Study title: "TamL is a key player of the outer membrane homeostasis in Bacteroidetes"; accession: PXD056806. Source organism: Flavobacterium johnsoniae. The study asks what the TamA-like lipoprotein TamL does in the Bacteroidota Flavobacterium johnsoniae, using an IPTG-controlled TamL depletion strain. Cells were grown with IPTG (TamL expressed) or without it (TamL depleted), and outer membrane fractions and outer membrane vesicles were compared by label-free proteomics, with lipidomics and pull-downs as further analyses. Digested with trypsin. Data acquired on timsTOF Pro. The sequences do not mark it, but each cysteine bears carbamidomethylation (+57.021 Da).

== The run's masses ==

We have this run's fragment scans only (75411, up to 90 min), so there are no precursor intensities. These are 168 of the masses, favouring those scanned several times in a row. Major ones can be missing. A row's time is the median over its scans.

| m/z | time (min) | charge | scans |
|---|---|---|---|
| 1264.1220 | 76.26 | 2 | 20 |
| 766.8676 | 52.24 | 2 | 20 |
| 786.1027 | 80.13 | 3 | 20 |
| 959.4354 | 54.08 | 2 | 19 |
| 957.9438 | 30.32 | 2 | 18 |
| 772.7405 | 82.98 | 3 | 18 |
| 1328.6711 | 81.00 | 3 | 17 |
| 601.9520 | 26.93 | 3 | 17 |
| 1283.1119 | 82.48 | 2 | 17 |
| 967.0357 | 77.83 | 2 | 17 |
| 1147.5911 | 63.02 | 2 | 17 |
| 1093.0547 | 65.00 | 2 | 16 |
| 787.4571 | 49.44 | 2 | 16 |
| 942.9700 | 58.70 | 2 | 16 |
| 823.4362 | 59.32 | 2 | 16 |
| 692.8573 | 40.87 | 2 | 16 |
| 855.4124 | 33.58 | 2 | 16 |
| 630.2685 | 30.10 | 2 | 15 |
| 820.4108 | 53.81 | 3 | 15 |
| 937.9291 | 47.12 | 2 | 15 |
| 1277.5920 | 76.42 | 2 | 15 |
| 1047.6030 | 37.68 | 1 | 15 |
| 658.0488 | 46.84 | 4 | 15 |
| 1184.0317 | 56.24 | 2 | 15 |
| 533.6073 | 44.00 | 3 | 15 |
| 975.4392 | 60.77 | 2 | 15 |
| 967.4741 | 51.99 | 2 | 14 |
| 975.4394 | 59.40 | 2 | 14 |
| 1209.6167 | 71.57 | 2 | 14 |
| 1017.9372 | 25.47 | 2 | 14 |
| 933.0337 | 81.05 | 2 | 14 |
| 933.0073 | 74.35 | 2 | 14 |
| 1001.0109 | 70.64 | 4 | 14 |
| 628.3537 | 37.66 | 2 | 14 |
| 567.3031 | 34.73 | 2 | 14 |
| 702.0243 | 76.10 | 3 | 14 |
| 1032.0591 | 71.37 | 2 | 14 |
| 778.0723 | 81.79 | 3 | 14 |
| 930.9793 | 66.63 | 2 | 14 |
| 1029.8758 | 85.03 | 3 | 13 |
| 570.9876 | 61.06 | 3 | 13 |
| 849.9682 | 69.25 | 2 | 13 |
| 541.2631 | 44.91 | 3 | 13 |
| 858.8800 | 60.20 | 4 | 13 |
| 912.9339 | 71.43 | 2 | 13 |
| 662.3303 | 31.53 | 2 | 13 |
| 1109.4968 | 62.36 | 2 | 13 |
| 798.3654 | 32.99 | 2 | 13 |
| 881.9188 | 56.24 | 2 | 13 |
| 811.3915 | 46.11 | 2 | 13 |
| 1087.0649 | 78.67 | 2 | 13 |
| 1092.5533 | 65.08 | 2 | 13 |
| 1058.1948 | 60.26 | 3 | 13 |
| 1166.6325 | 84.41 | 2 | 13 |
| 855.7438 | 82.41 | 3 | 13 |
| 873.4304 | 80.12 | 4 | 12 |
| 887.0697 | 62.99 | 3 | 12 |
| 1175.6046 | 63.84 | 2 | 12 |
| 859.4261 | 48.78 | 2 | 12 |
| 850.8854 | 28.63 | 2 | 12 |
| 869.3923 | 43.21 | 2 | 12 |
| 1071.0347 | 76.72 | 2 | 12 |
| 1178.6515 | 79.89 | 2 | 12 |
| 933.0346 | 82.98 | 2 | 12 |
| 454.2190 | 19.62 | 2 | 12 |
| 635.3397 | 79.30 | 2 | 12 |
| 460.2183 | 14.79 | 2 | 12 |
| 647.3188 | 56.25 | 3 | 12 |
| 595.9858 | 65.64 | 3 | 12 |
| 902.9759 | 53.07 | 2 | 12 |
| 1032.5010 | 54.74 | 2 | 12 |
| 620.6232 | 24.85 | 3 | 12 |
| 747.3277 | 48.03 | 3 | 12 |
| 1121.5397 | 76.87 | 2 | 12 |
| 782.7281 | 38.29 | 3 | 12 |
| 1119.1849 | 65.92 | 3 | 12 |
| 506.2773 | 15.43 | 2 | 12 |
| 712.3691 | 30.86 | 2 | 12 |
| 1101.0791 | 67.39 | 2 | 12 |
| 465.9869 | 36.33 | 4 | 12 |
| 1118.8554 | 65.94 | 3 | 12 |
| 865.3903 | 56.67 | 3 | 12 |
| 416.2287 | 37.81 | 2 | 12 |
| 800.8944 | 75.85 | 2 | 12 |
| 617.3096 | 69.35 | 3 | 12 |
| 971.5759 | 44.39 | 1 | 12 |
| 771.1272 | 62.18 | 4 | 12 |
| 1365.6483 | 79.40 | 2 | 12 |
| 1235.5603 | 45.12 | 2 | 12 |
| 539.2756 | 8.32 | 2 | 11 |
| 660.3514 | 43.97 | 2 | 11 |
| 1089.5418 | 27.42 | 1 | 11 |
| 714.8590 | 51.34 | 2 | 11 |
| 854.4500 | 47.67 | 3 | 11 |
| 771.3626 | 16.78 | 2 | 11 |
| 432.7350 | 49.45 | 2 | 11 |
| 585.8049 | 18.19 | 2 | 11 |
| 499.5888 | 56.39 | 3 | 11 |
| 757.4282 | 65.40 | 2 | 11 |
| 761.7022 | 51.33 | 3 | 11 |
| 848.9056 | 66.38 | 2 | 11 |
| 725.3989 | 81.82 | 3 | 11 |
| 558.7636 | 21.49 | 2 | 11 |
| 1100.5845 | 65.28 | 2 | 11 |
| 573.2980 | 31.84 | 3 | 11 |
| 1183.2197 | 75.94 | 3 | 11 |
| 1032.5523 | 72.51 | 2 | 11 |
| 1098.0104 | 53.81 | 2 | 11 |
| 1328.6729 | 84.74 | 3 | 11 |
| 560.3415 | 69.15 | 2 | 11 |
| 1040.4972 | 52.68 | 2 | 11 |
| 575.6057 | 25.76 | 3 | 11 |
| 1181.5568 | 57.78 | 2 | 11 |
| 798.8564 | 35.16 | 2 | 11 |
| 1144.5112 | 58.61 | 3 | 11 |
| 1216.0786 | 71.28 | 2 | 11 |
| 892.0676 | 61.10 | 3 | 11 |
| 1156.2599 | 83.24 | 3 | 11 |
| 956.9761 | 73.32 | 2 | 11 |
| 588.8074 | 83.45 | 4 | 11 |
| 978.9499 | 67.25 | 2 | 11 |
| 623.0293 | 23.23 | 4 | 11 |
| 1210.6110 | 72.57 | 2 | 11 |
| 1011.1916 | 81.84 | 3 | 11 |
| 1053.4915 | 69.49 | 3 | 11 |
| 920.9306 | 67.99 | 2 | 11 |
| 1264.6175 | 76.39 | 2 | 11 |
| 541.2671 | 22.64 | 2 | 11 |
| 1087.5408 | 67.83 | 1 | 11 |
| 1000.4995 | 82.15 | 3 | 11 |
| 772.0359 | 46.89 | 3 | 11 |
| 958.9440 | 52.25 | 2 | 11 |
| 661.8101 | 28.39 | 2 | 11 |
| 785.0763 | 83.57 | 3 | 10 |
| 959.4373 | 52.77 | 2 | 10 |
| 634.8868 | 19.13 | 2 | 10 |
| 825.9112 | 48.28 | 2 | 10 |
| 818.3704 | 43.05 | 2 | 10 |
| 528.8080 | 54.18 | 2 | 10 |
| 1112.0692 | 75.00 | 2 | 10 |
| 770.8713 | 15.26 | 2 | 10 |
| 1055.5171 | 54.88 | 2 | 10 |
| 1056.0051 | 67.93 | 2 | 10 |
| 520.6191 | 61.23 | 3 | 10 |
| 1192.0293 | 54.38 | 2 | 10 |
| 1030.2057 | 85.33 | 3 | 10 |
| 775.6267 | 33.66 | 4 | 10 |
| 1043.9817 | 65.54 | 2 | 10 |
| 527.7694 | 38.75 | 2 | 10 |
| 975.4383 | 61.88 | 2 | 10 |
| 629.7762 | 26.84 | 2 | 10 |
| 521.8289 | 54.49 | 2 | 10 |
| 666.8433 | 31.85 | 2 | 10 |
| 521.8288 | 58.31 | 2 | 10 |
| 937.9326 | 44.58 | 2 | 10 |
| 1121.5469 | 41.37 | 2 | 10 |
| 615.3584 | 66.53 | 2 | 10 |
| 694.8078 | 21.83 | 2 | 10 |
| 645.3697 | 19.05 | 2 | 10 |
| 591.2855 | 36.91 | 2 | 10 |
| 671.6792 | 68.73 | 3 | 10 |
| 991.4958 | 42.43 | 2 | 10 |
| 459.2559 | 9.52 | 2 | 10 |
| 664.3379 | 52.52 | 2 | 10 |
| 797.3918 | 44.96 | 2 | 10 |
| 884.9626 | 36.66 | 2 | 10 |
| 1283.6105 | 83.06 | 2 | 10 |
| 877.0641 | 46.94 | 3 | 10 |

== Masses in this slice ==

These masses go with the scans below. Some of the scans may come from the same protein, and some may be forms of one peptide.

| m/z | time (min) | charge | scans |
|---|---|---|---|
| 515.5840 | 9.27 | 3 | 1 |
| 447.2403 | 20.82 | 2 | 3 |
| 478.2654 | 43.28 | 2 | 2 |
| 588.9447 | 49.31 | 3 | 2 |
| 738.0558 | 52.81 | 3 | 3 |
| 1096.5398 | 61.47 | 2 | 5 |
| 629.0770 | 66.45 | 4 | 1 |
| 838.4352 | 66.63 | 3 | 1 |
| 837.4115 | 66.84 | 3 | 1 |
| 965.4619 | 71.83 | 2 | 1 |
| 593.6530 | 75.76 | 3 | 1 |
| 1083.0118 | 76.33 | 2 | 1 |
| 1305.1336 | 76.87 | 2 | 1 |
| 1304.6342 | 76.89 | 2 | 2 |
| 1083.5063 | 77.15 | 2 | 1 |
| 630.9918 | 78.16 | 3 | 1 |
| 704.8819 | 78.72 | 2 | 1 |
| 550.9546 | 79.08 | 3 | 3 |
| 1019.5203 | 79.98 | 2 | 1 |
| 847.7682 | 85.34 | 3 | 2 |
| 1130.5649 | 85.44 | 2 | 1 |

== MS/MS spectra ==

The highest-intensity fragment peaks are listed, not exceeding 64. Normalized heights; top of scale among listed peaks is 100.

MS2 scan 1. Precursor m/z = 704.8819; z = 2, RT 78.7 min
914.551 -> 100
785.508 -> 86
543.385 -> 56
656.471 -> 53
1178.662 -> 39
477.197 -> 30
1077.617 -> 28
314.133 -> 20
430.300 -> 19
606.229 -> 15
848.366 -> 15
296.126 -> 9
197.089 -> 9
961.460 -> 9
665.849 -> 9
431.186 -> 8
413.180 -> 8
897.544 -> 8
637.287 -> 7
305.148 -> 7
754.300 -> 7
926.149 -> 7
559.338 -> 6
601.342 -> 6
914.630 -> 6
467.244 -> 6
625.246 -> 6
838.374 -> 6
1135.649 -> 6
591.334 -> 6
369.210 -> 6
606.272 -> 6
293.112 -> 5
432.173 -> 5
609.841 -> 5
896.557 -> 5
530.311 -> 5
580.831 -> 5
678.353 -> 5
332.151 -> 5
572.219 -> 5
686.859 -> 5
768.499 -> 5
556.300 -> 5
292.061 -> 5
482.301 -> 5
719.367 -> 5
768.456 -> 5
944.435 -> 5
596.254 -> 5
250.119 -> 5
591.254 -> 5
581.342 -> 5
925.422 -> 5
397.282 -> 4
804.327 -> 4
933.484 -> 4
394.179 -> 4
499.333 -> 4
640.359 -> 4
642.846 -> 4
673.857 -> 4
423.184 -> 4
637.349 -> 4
Fragment assignments: 430.300 y4 | 543.385 y5 | 656.471 y6 | 785.508 y7 | 914.551 y8 | 1077.617 y9 | 1178.662 y10 | 640.359 y11^2+ | 530.311 y9-18^2+ | 580.831 y10-18^2+ | 314.133 b3-18 | 477.197 b4-18 | 848.366 b7-18 | 961.460 b8-18 | 293.112 internal-YE | 397.282 internal-ILAV
First choice: ETTYEEILAVLK - 99%

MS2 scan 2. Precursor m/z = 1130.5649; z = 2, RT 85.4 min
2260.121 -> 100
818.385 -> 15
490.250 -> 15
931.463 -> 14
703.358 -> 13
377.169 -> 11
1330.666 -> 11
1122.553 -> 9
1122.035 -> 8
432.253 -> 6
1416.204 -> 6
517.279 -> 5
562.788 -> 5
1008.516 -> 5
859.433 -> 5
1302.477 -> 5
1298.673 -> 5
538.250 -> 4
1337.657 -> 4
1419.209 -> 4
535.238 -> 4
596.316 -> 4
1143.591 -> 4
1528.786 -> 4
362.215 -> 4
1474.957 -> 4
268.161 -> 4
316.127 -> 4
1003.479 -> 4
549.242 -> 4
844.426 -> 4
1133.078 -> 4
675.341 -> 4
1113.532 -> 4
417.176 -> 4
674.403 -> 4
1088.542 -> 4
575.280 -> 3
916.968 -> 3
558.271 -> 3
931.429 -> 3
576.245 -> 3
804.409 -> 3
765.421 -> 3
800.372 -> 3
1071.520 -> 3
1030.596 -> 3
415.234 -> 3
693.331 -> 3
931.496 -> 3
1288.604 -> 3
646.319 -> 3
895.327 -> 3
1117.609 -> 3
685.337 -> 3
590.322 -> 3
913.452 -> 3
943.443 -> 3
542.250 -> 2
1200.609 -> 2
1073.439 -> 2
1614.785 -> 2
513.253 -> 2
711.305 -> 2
Fragment assignments: 377.169 y3 | 490.250 y4 | 703.358 y6 | 818.385 y7 | 931.463 y8 | 1330.666 y11 | 1614.785 y14 | 575.280 b6 | 646.319 b7 | 685.337 b8-18 | 800.372 b9-17 | 913.452 b10-17 | 1122.035 p-17^2+ | 2260.121 p
First choice: GALFADAGNIWNVLDNVIDDK - 90%

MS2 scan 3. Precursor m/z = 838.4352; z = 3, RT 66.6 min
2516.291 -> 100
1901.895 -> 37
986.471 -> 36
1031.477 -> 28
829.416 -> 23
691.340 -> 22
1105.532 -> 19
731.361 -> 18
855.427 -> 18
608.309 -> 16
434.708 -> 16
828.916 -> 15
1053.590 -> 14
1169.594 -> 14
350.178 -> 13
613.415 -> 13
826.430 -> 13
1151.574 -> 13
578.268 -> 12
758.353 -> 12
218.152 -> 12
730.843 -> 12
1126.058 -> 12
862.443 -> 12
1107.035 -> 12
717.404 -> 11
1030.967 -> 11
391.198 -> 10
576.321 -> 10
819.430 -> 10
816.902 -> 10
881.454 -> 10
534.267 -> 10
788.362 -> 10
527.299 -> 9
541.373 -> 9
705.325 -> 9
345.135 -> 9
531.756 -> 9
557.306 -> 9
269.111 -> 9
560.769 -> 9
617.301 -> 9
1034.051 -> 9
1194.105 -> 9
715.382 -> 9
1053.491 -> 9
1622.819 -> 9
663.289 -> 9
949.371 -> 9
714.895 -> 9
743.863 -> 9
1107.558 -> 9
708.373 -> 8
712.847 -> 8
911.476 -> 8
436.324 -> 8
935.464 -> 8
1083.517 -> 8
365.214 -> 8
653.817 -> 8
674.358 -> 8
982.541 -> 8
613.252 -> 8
Fragment assignments: 218.152 y2 | 350.178 y6^2+ | 855.427 y8 | 986.471 y9 | 730.843 y13^2+ | 1901.895 y18 | 541.373 b5 | 982.541 b10 | 1053.590 b11 | 527.299 b11^2+ | 714.895 b14^2+ | 391.198 y7-17^2+ | 534.267 y10-18^2+ | 436.324 b4-18
First choice: KVIISAPSADAPMFVMGVNHETAK - 90%

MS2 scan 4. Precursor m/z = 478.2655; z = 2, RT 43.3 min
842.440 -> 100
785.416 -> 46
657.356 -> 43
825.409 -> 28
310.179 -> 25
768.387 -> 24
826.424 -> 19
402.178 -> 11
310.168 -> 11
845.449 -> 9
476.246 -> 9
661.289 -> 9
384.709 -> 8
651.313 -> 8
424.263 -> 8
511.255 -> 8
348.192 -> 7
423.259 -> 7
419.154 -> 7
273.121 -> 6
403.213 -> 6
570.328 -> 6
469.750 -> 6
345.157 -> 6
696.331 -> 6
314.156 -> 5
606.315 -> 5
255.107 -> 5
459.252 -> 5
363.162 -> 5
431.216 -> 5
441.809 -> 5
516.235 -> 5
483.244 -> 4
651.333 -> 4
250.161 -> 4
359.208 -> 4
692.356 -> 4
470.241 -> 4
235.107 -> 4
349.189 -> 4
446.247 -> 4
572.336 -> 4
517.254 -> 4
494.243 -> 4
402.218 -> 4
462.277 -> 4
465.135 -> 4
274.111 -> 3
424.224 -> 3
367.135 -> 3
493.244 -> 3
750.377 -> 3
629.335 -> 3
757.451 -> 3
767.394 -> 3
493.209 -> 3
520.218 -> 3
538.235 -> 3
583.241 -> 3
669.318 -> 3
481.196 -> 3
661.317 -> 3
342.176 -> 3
Fragment assignments: 310.179 y2 | 423.259 y3 | 570.328 y4 | 657.356 y5 | 785.416 y6 | 842.440 y7 | 768.387 y6-17 | 825.409 y7-17 | 629.335 b6-17 | 469.750 p-17^2+ | 235.107 internal-SF | 255.107 internal-GQS-18 | 273.121 internal-GQS | 348.192 internal-SFL | 424.224 internal-FLY | 476.246 internal-QSFL | 511.255 internal-SFLY
First choice: LGQSFLYK - 99%

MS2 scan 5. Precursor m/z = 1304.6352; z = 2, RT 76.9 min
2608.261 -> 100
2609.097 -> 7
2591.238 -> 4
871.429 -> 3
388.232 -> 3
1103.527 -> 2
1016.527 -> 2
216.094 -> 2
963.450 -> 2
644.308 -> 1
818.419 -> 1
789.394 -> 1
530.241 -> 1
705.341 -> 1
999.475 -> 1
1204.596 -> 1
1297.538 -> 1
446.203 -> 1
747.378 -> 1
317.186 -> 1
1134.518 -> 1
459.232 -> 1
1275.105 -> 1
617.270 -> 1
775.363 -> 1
Fragment assignments: 388.232 y4 | 1103.527 y10 | 1204.596 y11 | 775.363 b7 | 1016.527 b9 | 530.241 b5-18 | 644.308 b6-17 | 871.429 b8-17 | 999.475 b9-17 | 747.378 a7 | 2608.261 p
First choice: ANTNFLNLQTTWTESEEQIAAAR - 60%

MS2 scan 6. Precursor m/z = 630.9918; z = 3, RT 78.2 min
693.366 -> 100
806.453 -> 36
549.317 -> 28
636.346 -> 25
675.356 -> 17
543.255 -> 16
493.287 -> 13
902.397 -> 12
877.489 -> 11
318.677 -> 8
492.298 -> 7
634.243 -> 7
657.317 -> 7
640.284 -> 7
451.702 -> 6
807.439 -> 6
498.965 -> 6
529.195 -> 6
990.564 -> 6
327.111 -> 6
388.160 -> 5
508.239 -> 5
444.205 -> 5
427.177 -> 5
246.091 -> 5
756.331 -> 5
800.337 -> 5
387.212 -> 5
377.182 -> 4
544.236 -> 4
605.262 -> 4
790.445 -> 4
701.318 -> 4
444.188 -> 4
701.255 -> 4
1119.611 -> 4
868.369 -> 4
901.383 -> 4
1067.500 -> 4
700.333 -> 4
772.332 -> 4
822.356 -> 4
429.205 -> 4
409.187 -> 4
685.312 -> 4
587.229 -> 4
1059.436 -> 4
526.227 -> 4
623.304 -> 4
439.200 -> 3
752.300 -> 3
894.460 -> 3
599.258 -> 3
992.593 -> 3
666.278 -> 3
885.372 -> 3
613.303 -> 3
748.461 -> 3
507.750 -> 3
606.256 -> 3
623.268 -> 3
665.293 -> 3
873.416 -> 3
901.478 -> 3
Fragment assignments: 492.298 y4 | 549.317 y5 | 636.346 y6 | 318.677 y6^2+ | 693.366 y7 | 806.453 y8 | 877.489 y9 | 990.564 y10 | 1119.611 y11 | 429.205 b4 | 544.236 b5 | 657.317 b6 | 772.332 b7 | 901.383 b8 | 675.356 y7-18 | 526.227 b5-18 | 640.284 b6-17 | 1067.500 b10-18
First choice: NSLNDLDEIALGSGFGLR - 99%

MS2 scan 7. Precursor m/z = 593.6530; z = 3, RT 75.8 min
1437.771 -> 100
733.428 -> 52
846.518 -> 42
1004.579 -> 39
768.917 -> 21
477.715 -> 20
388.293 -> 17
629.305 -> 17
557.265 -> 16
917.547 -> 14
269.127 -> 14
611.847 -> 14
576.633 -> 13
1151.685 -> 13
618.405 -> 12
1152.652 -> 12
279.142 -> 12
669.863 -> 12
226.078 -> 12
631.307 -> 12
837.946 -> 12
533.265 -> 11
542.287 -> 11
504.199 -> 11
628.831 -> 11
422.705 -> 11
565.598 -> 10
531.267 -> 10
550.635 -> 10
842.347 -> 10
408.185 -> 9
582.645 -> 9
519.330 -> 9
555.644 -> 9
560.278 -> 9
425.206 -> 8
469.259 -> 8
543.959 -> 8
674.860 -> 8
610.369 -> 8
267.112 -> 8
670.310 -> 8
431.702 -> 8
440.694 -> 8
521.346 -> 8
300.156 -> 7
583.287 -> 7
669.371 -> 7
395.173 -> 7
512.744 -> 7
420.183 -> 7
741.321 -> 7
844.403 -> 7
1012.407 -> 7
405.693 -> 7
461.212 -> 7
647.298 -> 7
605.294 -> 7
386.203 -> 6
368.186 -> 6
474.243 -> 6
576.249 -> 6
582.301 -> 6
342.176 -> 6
Fragment assignments: 388.293 y3 | 519.330 y4 | 618.405 y5 | 733.428 y6 | 846.518 y7 | 917.547 y8 | 1004.579 y9 | 611.847 y11^2+ | 1437.771 y13 | 768.917 y14^2+ | 342.176 b3 | 557.265 b5 | 226.078 b2-17 | 425.206 b4-18 | 844.403 b8-18 | 300.156 internal-AID | 386.203 internal-VTNA
First choice: NQVTNAFSAIDVMLKK - 99%

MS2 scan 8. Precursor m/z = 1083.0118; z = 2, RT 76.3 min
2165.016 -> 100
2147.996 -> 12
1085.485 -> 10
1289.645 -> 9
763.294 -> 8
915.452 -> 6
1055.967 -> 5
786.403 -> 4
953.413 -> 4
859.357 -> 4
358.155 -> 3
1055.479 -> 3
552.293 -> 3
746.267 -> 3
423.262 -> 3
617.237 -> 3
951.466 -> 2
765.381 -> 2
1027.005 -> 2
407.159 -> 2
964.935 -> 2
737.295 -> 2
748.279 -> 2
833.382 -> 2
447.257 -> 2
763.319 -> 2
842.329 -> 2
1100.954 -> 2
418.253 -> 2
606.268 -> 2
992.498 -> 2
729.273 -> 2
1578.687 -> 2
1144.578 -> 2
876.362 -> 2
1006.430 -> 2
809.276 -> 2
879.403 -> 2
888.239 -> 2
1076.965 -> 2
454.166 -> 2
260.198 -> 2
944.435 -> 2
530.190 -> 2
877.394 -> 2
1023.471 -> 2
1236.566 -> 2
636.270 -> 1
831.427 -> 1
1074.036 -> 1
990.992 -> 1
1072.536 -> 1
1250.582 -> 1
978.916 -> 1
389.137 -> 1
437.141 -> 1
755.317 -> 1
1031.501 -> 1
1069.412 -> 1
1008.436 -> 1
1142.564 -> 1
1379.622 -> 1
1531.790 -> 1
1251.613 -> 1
Fragment assignments: 260.198 y2 | 423.262 y3 | 552.293 y4 | 786.403 y6 | 915.452 y7 | 1142.564 y9 | 1289.645 y10 | 1531.790 y12 | 763.294 b7 | 1023.471 b9 | 1250.582 b11 | 1379.622 b12 | 454.166 b5-17 | 617.237 b6-17 | 746.267 b7-17 | 859.357 b8-17 | 1006.430 b9-17 | 2165.016 p | 407.159 internal-NYE
First choice: NANGNYEIFNLEYAEYIK - 99%

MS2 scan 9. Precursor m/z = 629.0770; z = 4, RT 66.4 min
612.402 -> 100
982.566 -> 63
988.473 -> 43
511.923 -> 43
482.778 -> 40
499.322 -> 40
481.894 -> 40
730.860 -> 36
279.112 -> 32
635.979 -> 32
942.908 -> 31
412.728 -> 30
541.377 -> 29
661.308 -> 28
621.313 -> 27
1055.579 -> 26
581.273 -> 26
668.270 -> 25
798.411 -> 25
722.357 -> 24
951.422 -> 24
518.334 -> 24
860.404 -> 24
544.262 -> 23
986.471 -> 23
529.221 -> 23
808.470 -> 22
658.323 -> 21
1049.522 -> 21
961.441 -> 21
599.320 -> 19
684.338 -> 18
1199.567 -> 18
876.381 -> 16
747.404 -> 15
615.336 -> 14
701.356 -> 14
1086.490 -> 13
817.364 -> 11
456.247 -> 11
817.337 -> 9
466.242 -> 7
Same neutral mass as scan 3, in a different charge state and at about the same time. The peaks in common include scan 3's b5, y9 and y13^2+.
Fragment assignments: 798.411 y7 | 986.471 y9 | 730.860 y13^2+ | 658.323 y19^3+ | 541.377 b5 | 612.402 b6 | 982.566 b10 | 722.357 y13-17^2+ | 482.778 b10-18^2+
First choice: KVIISAPSADAPMFVMGVNHETAK - 90%

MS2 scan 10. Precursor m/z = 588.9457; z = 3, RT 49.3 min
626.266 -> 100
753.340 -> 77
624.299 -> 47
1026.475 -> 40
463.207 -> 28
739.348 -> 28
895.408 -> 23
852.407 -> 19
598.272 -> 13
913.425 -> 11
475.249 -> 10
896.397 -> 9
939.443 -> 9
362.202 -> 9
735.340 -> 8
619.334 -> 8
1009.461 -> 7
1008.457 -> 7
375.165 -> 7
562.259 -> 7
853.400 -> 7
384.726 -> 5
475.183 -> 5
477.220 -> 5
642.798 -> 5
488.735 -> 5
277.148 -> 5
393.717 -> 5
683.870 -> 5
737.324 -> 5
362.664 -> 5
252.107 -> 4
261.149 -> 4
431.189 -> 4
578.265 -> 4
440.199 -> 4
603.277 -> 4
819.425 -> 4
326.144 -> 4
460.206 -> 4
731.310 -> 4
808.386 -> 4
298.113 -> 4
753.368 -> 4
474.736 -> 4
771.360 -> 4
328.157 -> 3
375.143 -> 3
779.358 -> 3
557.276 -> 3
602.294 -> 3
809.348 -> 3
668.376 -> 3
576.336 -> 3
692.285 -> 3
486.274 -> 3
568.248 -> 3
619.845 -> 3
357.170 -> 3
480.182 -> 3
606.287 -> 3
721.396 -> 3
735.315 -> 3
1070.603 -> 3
Fragment assignments: 362.202 y3 | 624.299 y5 | 753.340 y6 | 852.407 y7 | 939.443 y8 | 1026.475 y9 | 252.107 b2 | 463.207 b4 | 626.266 b5 | 739.348 b6 | 913.425 b8 | 460.206 y4-17 | 606.287 y5-18 | 735.340 y6-18 | 1008.457 y9-18 | 1009.461 y9-17 | 642.798 y11-18^2+ | 808.386 b7-18 | 809.348 b7-17 | 895.408 b8-18 | 896.397 b8-17 | 562.259 b10-18^2+ | 598.272 a5 | 326.144 internal-NPN | 375.165 internal-PNY
First choice: HNPNYLSSVEFDTNK - 99%

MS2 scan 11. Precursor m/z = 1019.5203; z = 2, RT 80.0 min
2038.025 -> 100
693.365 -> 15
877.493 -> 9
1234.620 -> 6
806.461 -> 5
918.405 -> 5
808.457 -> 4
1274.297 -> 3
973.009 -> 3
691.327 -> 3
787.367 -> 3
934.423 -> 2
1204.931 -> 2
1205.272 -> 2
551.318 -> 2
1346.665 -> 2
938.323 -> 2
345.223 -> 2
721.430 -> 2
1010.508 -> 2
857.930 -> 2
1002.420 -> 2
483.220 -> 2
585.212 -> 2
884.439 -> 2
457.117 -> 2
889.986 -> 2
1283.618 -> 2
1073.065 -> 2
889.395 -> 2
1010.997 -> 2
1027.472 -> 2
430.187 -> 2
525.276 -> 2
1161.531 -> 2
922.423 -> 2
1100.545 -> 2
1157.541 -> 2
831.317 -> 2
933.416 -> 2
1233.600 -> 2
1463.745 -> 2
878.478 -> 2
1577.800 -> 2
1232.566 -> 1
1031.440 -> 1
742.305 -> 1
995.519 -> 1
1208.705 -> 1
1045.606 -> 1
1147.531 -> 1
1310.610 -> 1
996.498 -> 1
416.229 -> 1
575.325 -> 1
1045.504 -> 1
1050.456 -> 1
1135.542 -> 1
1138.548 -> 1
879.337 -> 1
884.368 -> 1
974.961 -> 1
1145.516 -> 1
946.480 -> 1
Relative to scan 6, the neutral mass is about 147.07 Da heavier. Shared peaks include that scan's y7, y8 and y9.
Fragment assignments: 345.223 y3 | 693.365 y7 | 806.461 y8 | 877.493 y9 | 1234.620 y12 | 1161.531 b10 | 1232.566 b11 | 787.367 b7-17 | 1031.440 b9-17 | 1010.508 p-18^2+ | 1010.997 p-17^2+ | 2038.025 p
First choice: FNSLNDLDEIALGSGFGLR - 90%

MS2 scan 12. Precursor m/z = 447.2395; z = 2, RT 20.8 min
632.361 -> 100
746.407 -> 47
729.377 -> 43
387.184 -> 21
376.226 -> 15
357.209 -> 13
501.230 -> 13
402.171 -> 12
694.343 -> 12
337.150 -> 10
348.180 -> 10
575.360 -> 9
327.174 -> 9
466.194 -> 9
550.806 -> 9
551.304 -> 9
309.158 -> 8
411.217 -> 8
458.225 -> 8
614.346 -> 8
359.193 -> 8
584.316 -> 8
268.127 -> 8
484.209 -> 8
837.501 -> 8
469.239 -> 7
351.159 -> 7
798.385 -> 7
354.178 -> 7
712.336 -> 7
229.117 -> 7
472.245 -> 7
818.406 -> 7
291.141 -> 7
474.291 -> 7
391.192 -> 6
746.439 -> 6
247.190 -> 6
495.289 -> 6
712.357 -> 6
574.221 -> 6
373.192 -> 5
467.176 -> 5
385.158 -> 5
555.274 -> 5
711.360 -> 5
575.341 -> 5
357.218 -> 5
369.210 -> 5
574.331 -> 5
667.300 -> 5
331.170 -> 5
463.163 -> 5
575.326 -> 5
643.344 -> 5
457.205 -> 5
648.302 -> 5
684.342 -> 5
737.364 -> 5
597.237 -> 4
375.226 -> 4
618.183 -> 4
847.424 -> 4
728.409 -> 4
Fragment assignments: 375.226 y3 | 474.291 y4 | 575.341 y5 | 632.361 y6 | 746.407 y7 | 648.302 b6 | 357.209 y3-18 | 614.346 y6-18 | 729.377 y7-17 | 291.141 a3
First choice: FNGTVEVK - 99%

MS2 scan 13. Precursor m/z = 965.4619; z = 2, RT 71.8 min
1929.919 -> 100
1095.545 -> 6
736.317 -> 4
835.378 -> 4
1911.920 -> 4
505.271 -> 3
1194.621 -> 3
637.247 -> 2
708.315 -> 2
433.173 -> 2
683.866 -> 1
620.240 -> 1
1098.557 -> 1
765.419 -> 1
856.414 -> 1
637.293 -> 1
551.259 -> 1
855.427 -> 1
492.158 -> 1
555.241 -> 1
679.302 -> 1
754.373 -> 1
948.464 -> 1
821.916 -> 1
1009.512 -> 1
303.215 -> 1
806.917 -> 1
Fragment assignments: 303.215 y2 | 505.271 y4 | 765.419 y6 | 1095.545 y9 | 1194.621 y10 | 855.427 y15^2+ | 637.247 b6 | 736.317 b7 | 835.378 b8 | 433.173 b4-18 | 1929.919 p
First choice: GYTEDAVVSQDFISDKR - 90%

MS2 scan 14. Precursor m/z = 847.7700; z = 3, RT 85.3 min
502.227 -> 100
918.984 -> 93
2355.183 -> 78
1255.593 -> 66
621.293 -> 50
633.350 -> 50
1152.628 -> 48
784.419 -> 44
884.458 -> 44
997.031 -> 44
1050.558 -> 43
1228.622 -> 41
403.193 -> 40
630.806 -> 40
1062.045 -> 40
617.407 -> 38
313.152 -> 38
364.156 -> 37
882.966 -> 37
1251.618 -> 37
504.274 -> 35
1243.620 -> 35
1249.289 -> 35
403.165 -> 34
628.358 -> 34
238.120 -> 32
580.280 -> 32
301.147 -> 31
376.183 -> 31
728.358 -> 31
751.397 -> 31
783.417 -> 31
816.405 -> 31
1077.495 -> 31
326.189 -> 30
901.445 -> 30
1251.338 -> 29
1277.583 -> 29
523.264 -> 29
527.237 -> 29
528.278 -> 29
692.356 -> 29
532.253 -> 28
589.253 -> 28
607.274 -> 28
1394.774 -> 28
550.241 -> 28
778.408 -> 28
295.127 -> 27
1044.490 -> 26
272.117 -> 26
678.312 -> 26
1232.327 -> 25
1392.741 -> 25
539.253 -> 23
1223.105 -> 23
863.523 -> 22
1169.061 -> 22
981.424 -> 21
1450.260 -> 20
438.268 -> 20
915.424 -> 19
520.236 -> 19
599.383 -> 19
Fragment assignments: 1050.558 y8 | 1392.741 y12 | 882.966 y16^2+ | 2355.183 y22 | 550.241 b5 | 607.274 b6 | 1277.583 b14 | 403.193 b4-18 | 589.253 b6-18
First choice: VSSFEGVAAETAGALTLYFTEHLK - 90%

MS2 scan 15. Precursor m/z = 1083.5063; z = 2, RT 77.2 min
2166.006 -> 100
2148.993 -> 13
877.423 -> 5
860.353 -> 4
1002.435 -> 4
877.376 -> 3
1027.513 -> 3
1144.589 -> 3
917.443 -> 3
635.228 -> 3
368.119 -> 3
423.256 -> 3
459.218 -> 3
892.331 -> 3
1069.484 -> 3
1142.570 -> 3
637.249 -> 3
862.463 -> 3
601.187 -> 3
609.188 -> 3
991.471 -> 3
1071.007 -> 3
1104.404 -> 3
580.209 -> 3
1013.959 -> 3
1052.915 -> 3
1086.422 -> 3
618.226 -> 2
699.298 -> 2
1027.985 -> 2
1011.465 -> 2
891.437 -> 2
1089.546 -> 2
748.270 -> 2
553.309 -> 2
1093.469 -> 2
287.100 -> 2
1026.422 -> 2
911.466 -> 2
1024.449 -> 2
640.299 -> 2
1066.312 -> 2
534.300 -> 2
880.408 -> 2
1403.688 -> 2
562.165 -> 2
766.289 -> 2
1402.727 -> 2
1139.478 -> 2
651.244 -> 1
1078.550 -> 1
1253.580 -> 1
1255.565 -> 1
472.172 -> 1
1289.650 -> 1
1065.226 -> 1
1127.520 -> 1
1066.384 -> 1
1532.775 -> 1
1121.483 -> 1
Relative to scan 8, the neutral mass is about 0.99 Da heavier. Recurring here: that scan's y3, y9 and y10. Shifted by that mass: scan 8's b9 to 1024.449.
Fragment assignments: 423.256 y3 | 1142.570 y9 | 1289.650 y10 | 1402.727 y11 | 472.172 b5 | 877.376 b8 | 1024.449 b9 | 534.300 y4-18 | 618.226 b6-17 | 860.353 b8-17 | 2166.006 p
First choice: NAN[Deamidated]GNYEIFNLEYAEYIK - 65%; NANGN[Deamidated]YEIFNLEYAEYIK - 5%; N[Deamidated]ANGNYEIFNLEYAEYIK - 5%
The peaks do not settle the modification site.

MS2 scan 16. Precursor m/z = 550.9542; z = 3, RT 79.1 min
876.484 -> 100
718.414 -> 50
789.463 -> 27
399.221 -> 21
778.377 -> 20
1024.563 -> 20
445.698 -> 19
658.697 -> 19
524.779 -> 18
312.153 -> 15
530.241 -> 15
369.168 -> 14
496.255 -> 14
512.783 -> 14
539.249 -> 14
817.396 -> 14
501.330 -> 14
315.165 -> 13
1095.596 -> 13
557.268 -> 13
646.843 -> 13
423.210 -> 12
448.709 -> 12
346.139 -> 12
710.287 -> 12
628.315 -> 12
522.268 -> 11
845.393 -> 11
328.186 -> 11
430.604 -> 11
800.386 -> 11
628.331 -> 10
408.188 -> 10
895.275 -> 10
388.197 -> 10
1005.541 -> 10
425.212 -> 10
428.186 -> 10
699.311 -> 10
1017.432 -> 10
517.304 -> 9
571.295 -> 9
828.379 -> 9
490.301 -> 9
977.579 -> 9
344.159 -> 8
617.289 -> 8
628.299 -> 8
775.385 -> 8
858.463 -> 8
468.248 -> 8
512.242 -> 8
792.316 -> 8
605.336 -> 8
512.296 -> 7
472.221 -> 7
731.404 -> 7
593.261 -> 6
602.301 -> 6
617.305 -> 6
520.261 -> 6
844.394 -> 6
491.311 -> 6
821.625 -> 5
Relative to scan 7, the neutral mass is about 128.10 Da lighter. Recurring here: scan 7's b5. Moved by the same mass: that scan's y5 to 490.301 (y4 here), y6 to 605.336 (y5 here), y7 to 718.414 (y6 here), y8 to 789.463 (y7 here), y9 to 876.484 (y8 here).
Fragment assignments: 490.301 y4 | 605.336 y5 | 718.414 y6 | 789.463 y7 | 876.484 y8 | 557.268 b5 | 628.299 b6 | 775.385 b7 | 858.463 y8-18 | 1005.541 y9-18 | 646.843 y12-17^2+ | 425.212 b4-18 | 539.249 b5-18 | 844.394 b8-18 | 845.393 b8-17 | 315.165 internal-VTN | 328.186 internal-IDV | 399.221 internal-AIDV
First choice: NQVTNAFSAIDVMLK - 99%

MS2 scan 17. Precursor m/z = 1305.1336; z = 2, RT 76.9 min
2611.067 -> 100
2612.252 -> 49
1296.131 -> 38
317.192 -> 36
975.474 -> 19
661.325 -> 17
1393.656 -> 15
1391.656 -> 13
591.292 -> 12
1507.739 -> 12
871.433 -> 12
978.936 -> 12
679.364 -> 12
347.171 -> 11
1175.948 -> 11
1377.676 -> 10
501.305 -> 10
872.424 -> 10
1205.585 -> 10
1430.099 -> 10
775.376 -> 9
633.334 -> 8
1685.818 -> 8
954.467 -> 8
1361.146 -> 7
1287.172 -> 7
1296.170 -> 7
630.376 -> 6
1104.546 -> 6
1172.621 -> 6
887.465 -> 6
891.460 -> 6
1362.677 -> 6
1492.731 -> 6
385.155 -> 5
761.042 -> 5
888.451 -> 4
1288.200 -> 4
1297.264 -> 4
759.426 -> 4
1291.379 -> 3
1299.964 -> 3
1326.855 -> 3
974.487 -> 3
Fragment assignments: 317.192 y3 | 501.305 y5 | 887.465 y8 | 974.487 y9 | 1104.546 y19^2+ | 661.325 b6 | 775.376 b7 | 888.451 b8 | 871.433 b8-17 | 633.334 a6 | 1296.131 p-17^2+
First choice: ANTNFLNLQTTWTESEEQIAAAR isolated at M+1 - 65%; ANTNFLNLQTTWTESEEQ[Deamidated]IAAAR - 5%
A deamidated peptide is hard to tell from a heavier isotope of the unmodified one.

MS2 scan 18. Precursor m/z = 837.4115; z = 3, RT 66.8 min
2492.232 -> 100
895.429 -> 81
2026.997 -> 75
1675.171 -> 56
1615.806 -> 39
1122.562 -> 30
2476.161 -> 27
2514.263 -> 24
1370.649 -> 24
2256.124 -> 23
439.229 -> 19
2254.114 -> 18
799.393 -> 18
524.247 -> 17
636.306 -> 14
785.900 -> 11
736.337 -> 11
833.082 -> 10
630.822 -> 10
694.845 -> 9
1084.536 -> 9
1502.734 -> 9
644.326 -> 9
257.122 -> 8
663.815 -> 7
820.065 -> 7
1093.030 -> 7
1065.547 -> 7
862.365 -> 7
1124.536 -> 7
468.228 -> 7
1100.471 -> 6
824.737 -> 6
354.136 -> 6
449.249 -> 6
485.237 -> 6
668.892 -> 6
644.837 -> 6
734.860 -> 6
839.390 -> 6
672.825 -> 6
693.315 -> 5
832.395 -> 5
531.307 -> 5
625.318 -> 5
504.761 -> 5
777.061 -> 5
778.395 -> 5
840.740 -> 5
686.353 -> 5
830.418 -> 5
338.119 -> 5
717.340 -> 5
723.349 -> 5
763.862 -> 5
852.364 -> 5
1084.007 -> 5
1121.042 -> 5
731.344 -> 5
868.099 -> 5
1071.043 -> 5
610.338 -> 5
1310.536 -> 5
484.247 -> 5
Fragment assignments: 895.429 y7 | 504.761 y8^2+ | 1065.547 y9 | 1122.562 y10 | 1370.649 y12 | 2026.997 y18 | 2254.114 y20 | 257.122 b2 | 484.247 b4 | 449.249 b8^2+ | 644.326 b11^2+ | 694.845 b12^2+ | 723.349 b13^2+ | 1502.734 b14 | 1615.806 b15 | 354.136 b3-17 | 524.247 b5-17 | 799.393 b15-18^2+
First choice: QQNIGLDKENFTGGISYNWTPK - 90%

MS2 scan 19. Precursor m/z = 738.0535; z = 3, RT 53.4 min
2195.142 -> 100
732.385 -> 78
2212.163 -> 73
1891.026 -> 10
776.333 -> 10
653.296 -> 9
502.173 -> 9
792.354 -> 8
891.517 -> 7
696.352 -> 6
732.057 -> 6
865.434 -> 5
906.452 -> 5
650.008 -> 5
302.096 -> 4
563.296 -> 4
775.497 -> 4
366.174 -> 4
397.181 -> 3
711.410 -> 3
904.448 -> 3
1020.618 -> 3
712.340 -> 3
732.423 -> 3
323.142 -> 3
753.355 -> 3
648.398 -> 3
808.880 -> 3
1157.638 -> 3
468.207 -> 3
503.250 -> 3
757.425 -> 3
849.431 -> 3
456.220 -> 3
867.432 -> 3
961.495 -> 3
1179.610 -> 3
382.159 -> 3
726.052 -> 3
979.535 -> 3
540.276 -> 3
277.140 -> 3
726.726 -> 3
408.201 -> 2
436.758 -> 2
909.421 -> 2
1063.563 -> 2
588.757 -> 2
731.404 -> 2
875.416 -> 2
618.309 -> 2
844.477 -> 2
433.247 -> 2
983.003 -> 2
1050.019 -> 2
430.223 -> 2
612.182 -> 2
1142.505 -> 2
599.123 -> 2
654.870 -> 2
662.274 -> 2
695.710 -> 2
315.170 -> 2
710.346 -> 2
Fragment assignments: no ion series assigned
First choice: no reliable match

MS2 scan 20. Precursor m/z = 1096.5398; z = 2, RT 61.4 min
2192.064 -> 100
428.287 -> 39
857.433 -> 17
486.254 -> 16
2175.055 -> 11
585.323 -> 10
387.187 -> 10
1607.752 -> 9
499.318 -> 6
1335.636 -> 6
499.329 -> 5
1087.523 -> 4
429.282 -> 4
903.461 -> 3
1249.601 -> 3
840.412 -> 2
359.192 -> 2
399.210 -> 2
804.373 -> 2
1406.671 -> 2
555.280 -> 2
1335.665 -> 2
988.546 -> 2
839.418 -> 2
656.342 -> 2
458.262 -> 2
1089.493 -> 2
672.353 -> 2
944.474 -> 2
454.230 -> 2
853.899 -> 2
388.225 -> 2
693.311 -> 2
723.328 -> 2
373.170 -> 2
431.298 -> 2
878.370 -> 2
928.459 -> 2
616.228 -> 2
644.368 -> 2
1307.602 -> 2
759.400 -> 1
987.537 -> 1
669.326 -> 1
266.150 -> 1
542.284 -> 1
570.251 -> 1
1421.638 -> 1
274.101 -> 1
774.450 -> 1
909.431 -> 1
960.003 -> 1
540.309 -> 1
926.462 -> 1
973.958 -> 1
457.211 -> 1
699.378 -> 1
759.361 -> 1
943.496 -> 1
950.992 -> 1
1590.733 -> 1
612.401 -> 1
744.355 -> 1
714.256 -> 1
Fragment assignments: 428.287 y4 | 499.329 y5 | 612.401 y6 | 987.537 y9 | 1335.636 y12 | 1406.671 y13 | 1607.752 y15 | 804.373 y15^2+ | 853.899 y16^2+ | 903.461 y17^2+ | 960.003 y18^2+ | 274.101 b3 | 387.187 b4 | 486.254 b5 | 585.323 b6 | 672.353 b7 | 857.433 b9 | 944.474 b10 | 1590.733 y15-17 | 950.992 y18-18^2+ | 839.418 b9-18 | 840.412 b9-17 | 926.462 b10-18 | 359.192 a4 | 458.262 a5 | 1087.523 p-18^2+ | 2192.064 p
First choice: ASDLVVSNASCTTNCLAPLAK - 99%

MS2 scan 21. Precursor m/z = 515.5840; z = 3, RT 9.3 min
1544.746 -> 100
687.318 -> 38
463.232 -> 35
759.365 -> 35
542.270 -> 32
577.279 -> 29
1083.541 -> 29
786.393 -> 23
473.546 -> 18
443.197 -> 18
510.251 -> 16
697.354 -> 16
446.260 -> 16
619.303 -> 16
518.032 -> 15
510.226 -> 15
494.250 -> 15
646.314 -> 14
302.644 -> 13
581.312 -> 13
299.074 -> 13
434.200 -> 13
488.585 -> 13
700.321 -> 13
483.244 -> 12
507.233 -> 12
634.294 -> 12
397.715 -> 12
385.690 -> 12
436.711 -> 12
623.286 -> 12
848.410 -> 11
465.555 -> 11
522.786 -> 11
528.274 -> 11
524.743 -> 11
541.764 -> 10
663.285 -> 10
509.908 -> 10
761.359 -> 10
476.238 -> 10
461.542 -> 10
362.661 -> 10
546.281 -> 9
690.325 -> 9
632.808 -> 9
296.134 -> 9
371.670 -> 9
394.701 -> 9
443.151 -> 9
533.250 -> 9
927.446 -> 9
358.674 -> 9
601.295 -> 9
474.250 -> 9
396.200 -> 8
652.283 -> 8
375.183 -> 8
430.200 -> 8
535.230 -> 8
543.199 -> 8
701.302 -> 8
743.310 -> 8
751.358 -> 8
Fragment assignments: 463.232 y4 | 687.318 y6 | 786.393 y7 | 375.183 b3 | 474.250 b4 | 759.365 b7 | 541.764 b10^2+ | 577.279 b11^2+ | 581.312 b6-64 | 371.670 b7-17^2+ | 927.446 b9-18 | 533.250 b10-17^2+ | 634.294 b12-17^2+ | 494.250 p-64^3+ | 509.908 p-17^3+ | 1544.746 p | 296.134 internal-SHA
First choice: RAM[Oxidation]VGNNVSHAMNK - 90%

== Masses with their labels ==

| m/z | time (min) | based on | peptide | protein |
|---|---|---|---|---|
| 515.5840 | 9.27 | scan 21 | RAM[Oxidation]VGNNVSHAMNK | rpmB |
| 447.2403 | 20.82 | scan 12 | FNGTVEVK | Glyceraldehyde-3-phosphate dehydrogenase (A0A1M6XR97) |
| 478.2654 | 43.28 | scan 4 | LGQSFLYK | Surface antigen (D15) (A5FJW8) |
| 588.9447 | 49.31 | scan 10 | HNPNYLSSVEFDTNK | Glycerol-3-phosphate dehydrogenase (A5FLX1) |
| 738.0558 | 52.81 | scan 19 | not assigned | - |
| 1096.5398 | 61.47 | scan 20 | ASDLVVSNASCTTNCLAPLAK | Glyceraldehyde-3-phosphate dehydrogenase (A0A1M6XR97) |
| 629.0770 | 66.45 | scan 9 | KVIISAPSADAPMFVMGVNHETAK | Glyceraldehyde-3-phosphate dehydrogenase (A0A1M6XR97) |
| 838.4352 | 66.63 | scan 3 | KVIISAPSADAPMFVMGVNHETAK | Glyceraldehyde-3-phosphate dehydrogenase (A0A1M6XR97) |
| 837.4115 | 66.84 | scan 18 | QQNIGLDKENFTGGISYNWTPK | Surface antigen (D15) (A5FJW8) |
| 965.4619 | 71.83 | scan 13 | GYTEDAVVSQDFISDKR | Glyceraldehyde-3-phosphate dehydrogenase (A0A1M6XR97) |
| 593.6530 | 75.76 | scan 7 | NQVTNAFSAIDVMLKK | LemA family protein (A5FI19) |
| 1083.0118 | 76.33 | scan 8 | NANGNYEIFNLEYAEYIK | Surface antigen (D15) (A5FJW8) |
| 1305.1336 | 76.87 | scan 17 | ANTNFLNLQTTWTESEEQIAAAR isolated at M+1 (uncertain) | LemA family protein (A5FI19), if the peptide is right |
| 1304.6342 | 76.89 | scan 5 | ANTNFLNLQTTWTESEEQIAAAR (uncertain) | LemA family protein (A5FI19), if the peptide is right |
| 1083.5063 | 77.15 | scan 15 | NAN[Deamidated]GNYEIFNLEYAEYIK (uncertain) | Surface antigen (D15) (A5FJW8), if the peptide is right |
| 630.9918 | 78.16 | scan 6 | NSLNDLDEIALGSGFGLR | Surface antigen (D15) (A5FJW8) |
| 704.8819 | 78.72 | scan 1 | ETTYEEILAVLK | Glyceraldehyde-3-phosphate dehydrogenase (A0A1M6XR97) |
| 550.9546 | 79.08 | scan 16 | NQVTNAFSAIDVMLK | LemA family protein (A5FI19) |
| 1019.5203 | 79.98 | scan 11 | FNSLNDLDEIALGSGFGLR | Surface antigen (D15) (A5FJW8) |
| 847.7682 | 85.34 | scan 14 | VSSFEGVAAETAGALTLYFTEHLK | Phosphate transporter (A0A1J7BSC0) |
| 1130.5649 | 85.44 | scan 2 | GALFADAGNIWNVLDNVIDDK | Surface antigen (D15) (A5FJW8) |

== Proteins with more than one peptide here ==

- Scans 1, 3, 9, 12, 13 and 20: 5 peptides of Glyceraldehyde-3-phosphate dehydrogenase (SAMN05444388_10260, A0A1M6XR97). These scans cover residues 55-62, 117-161, 251-262 and 274-290 of its 334 residues.
- Scans 2, 4, 6, 8, 11 and 18: 6 peptides of Surface antigen (D15) (Fjoh_1464, A5FJW8). These scans cover residues 110-117, 489-510, 656-673, 764-784 and 787-805 of its 851 residues. Scan 15 may belong here too.
- Scans 7 and 16: 2 peptides of LemA family protein (Fjoh_2124, A5FI19). These scans cover residues 27-42 of its 185 residues. Scans 5 and 17 may belong here too.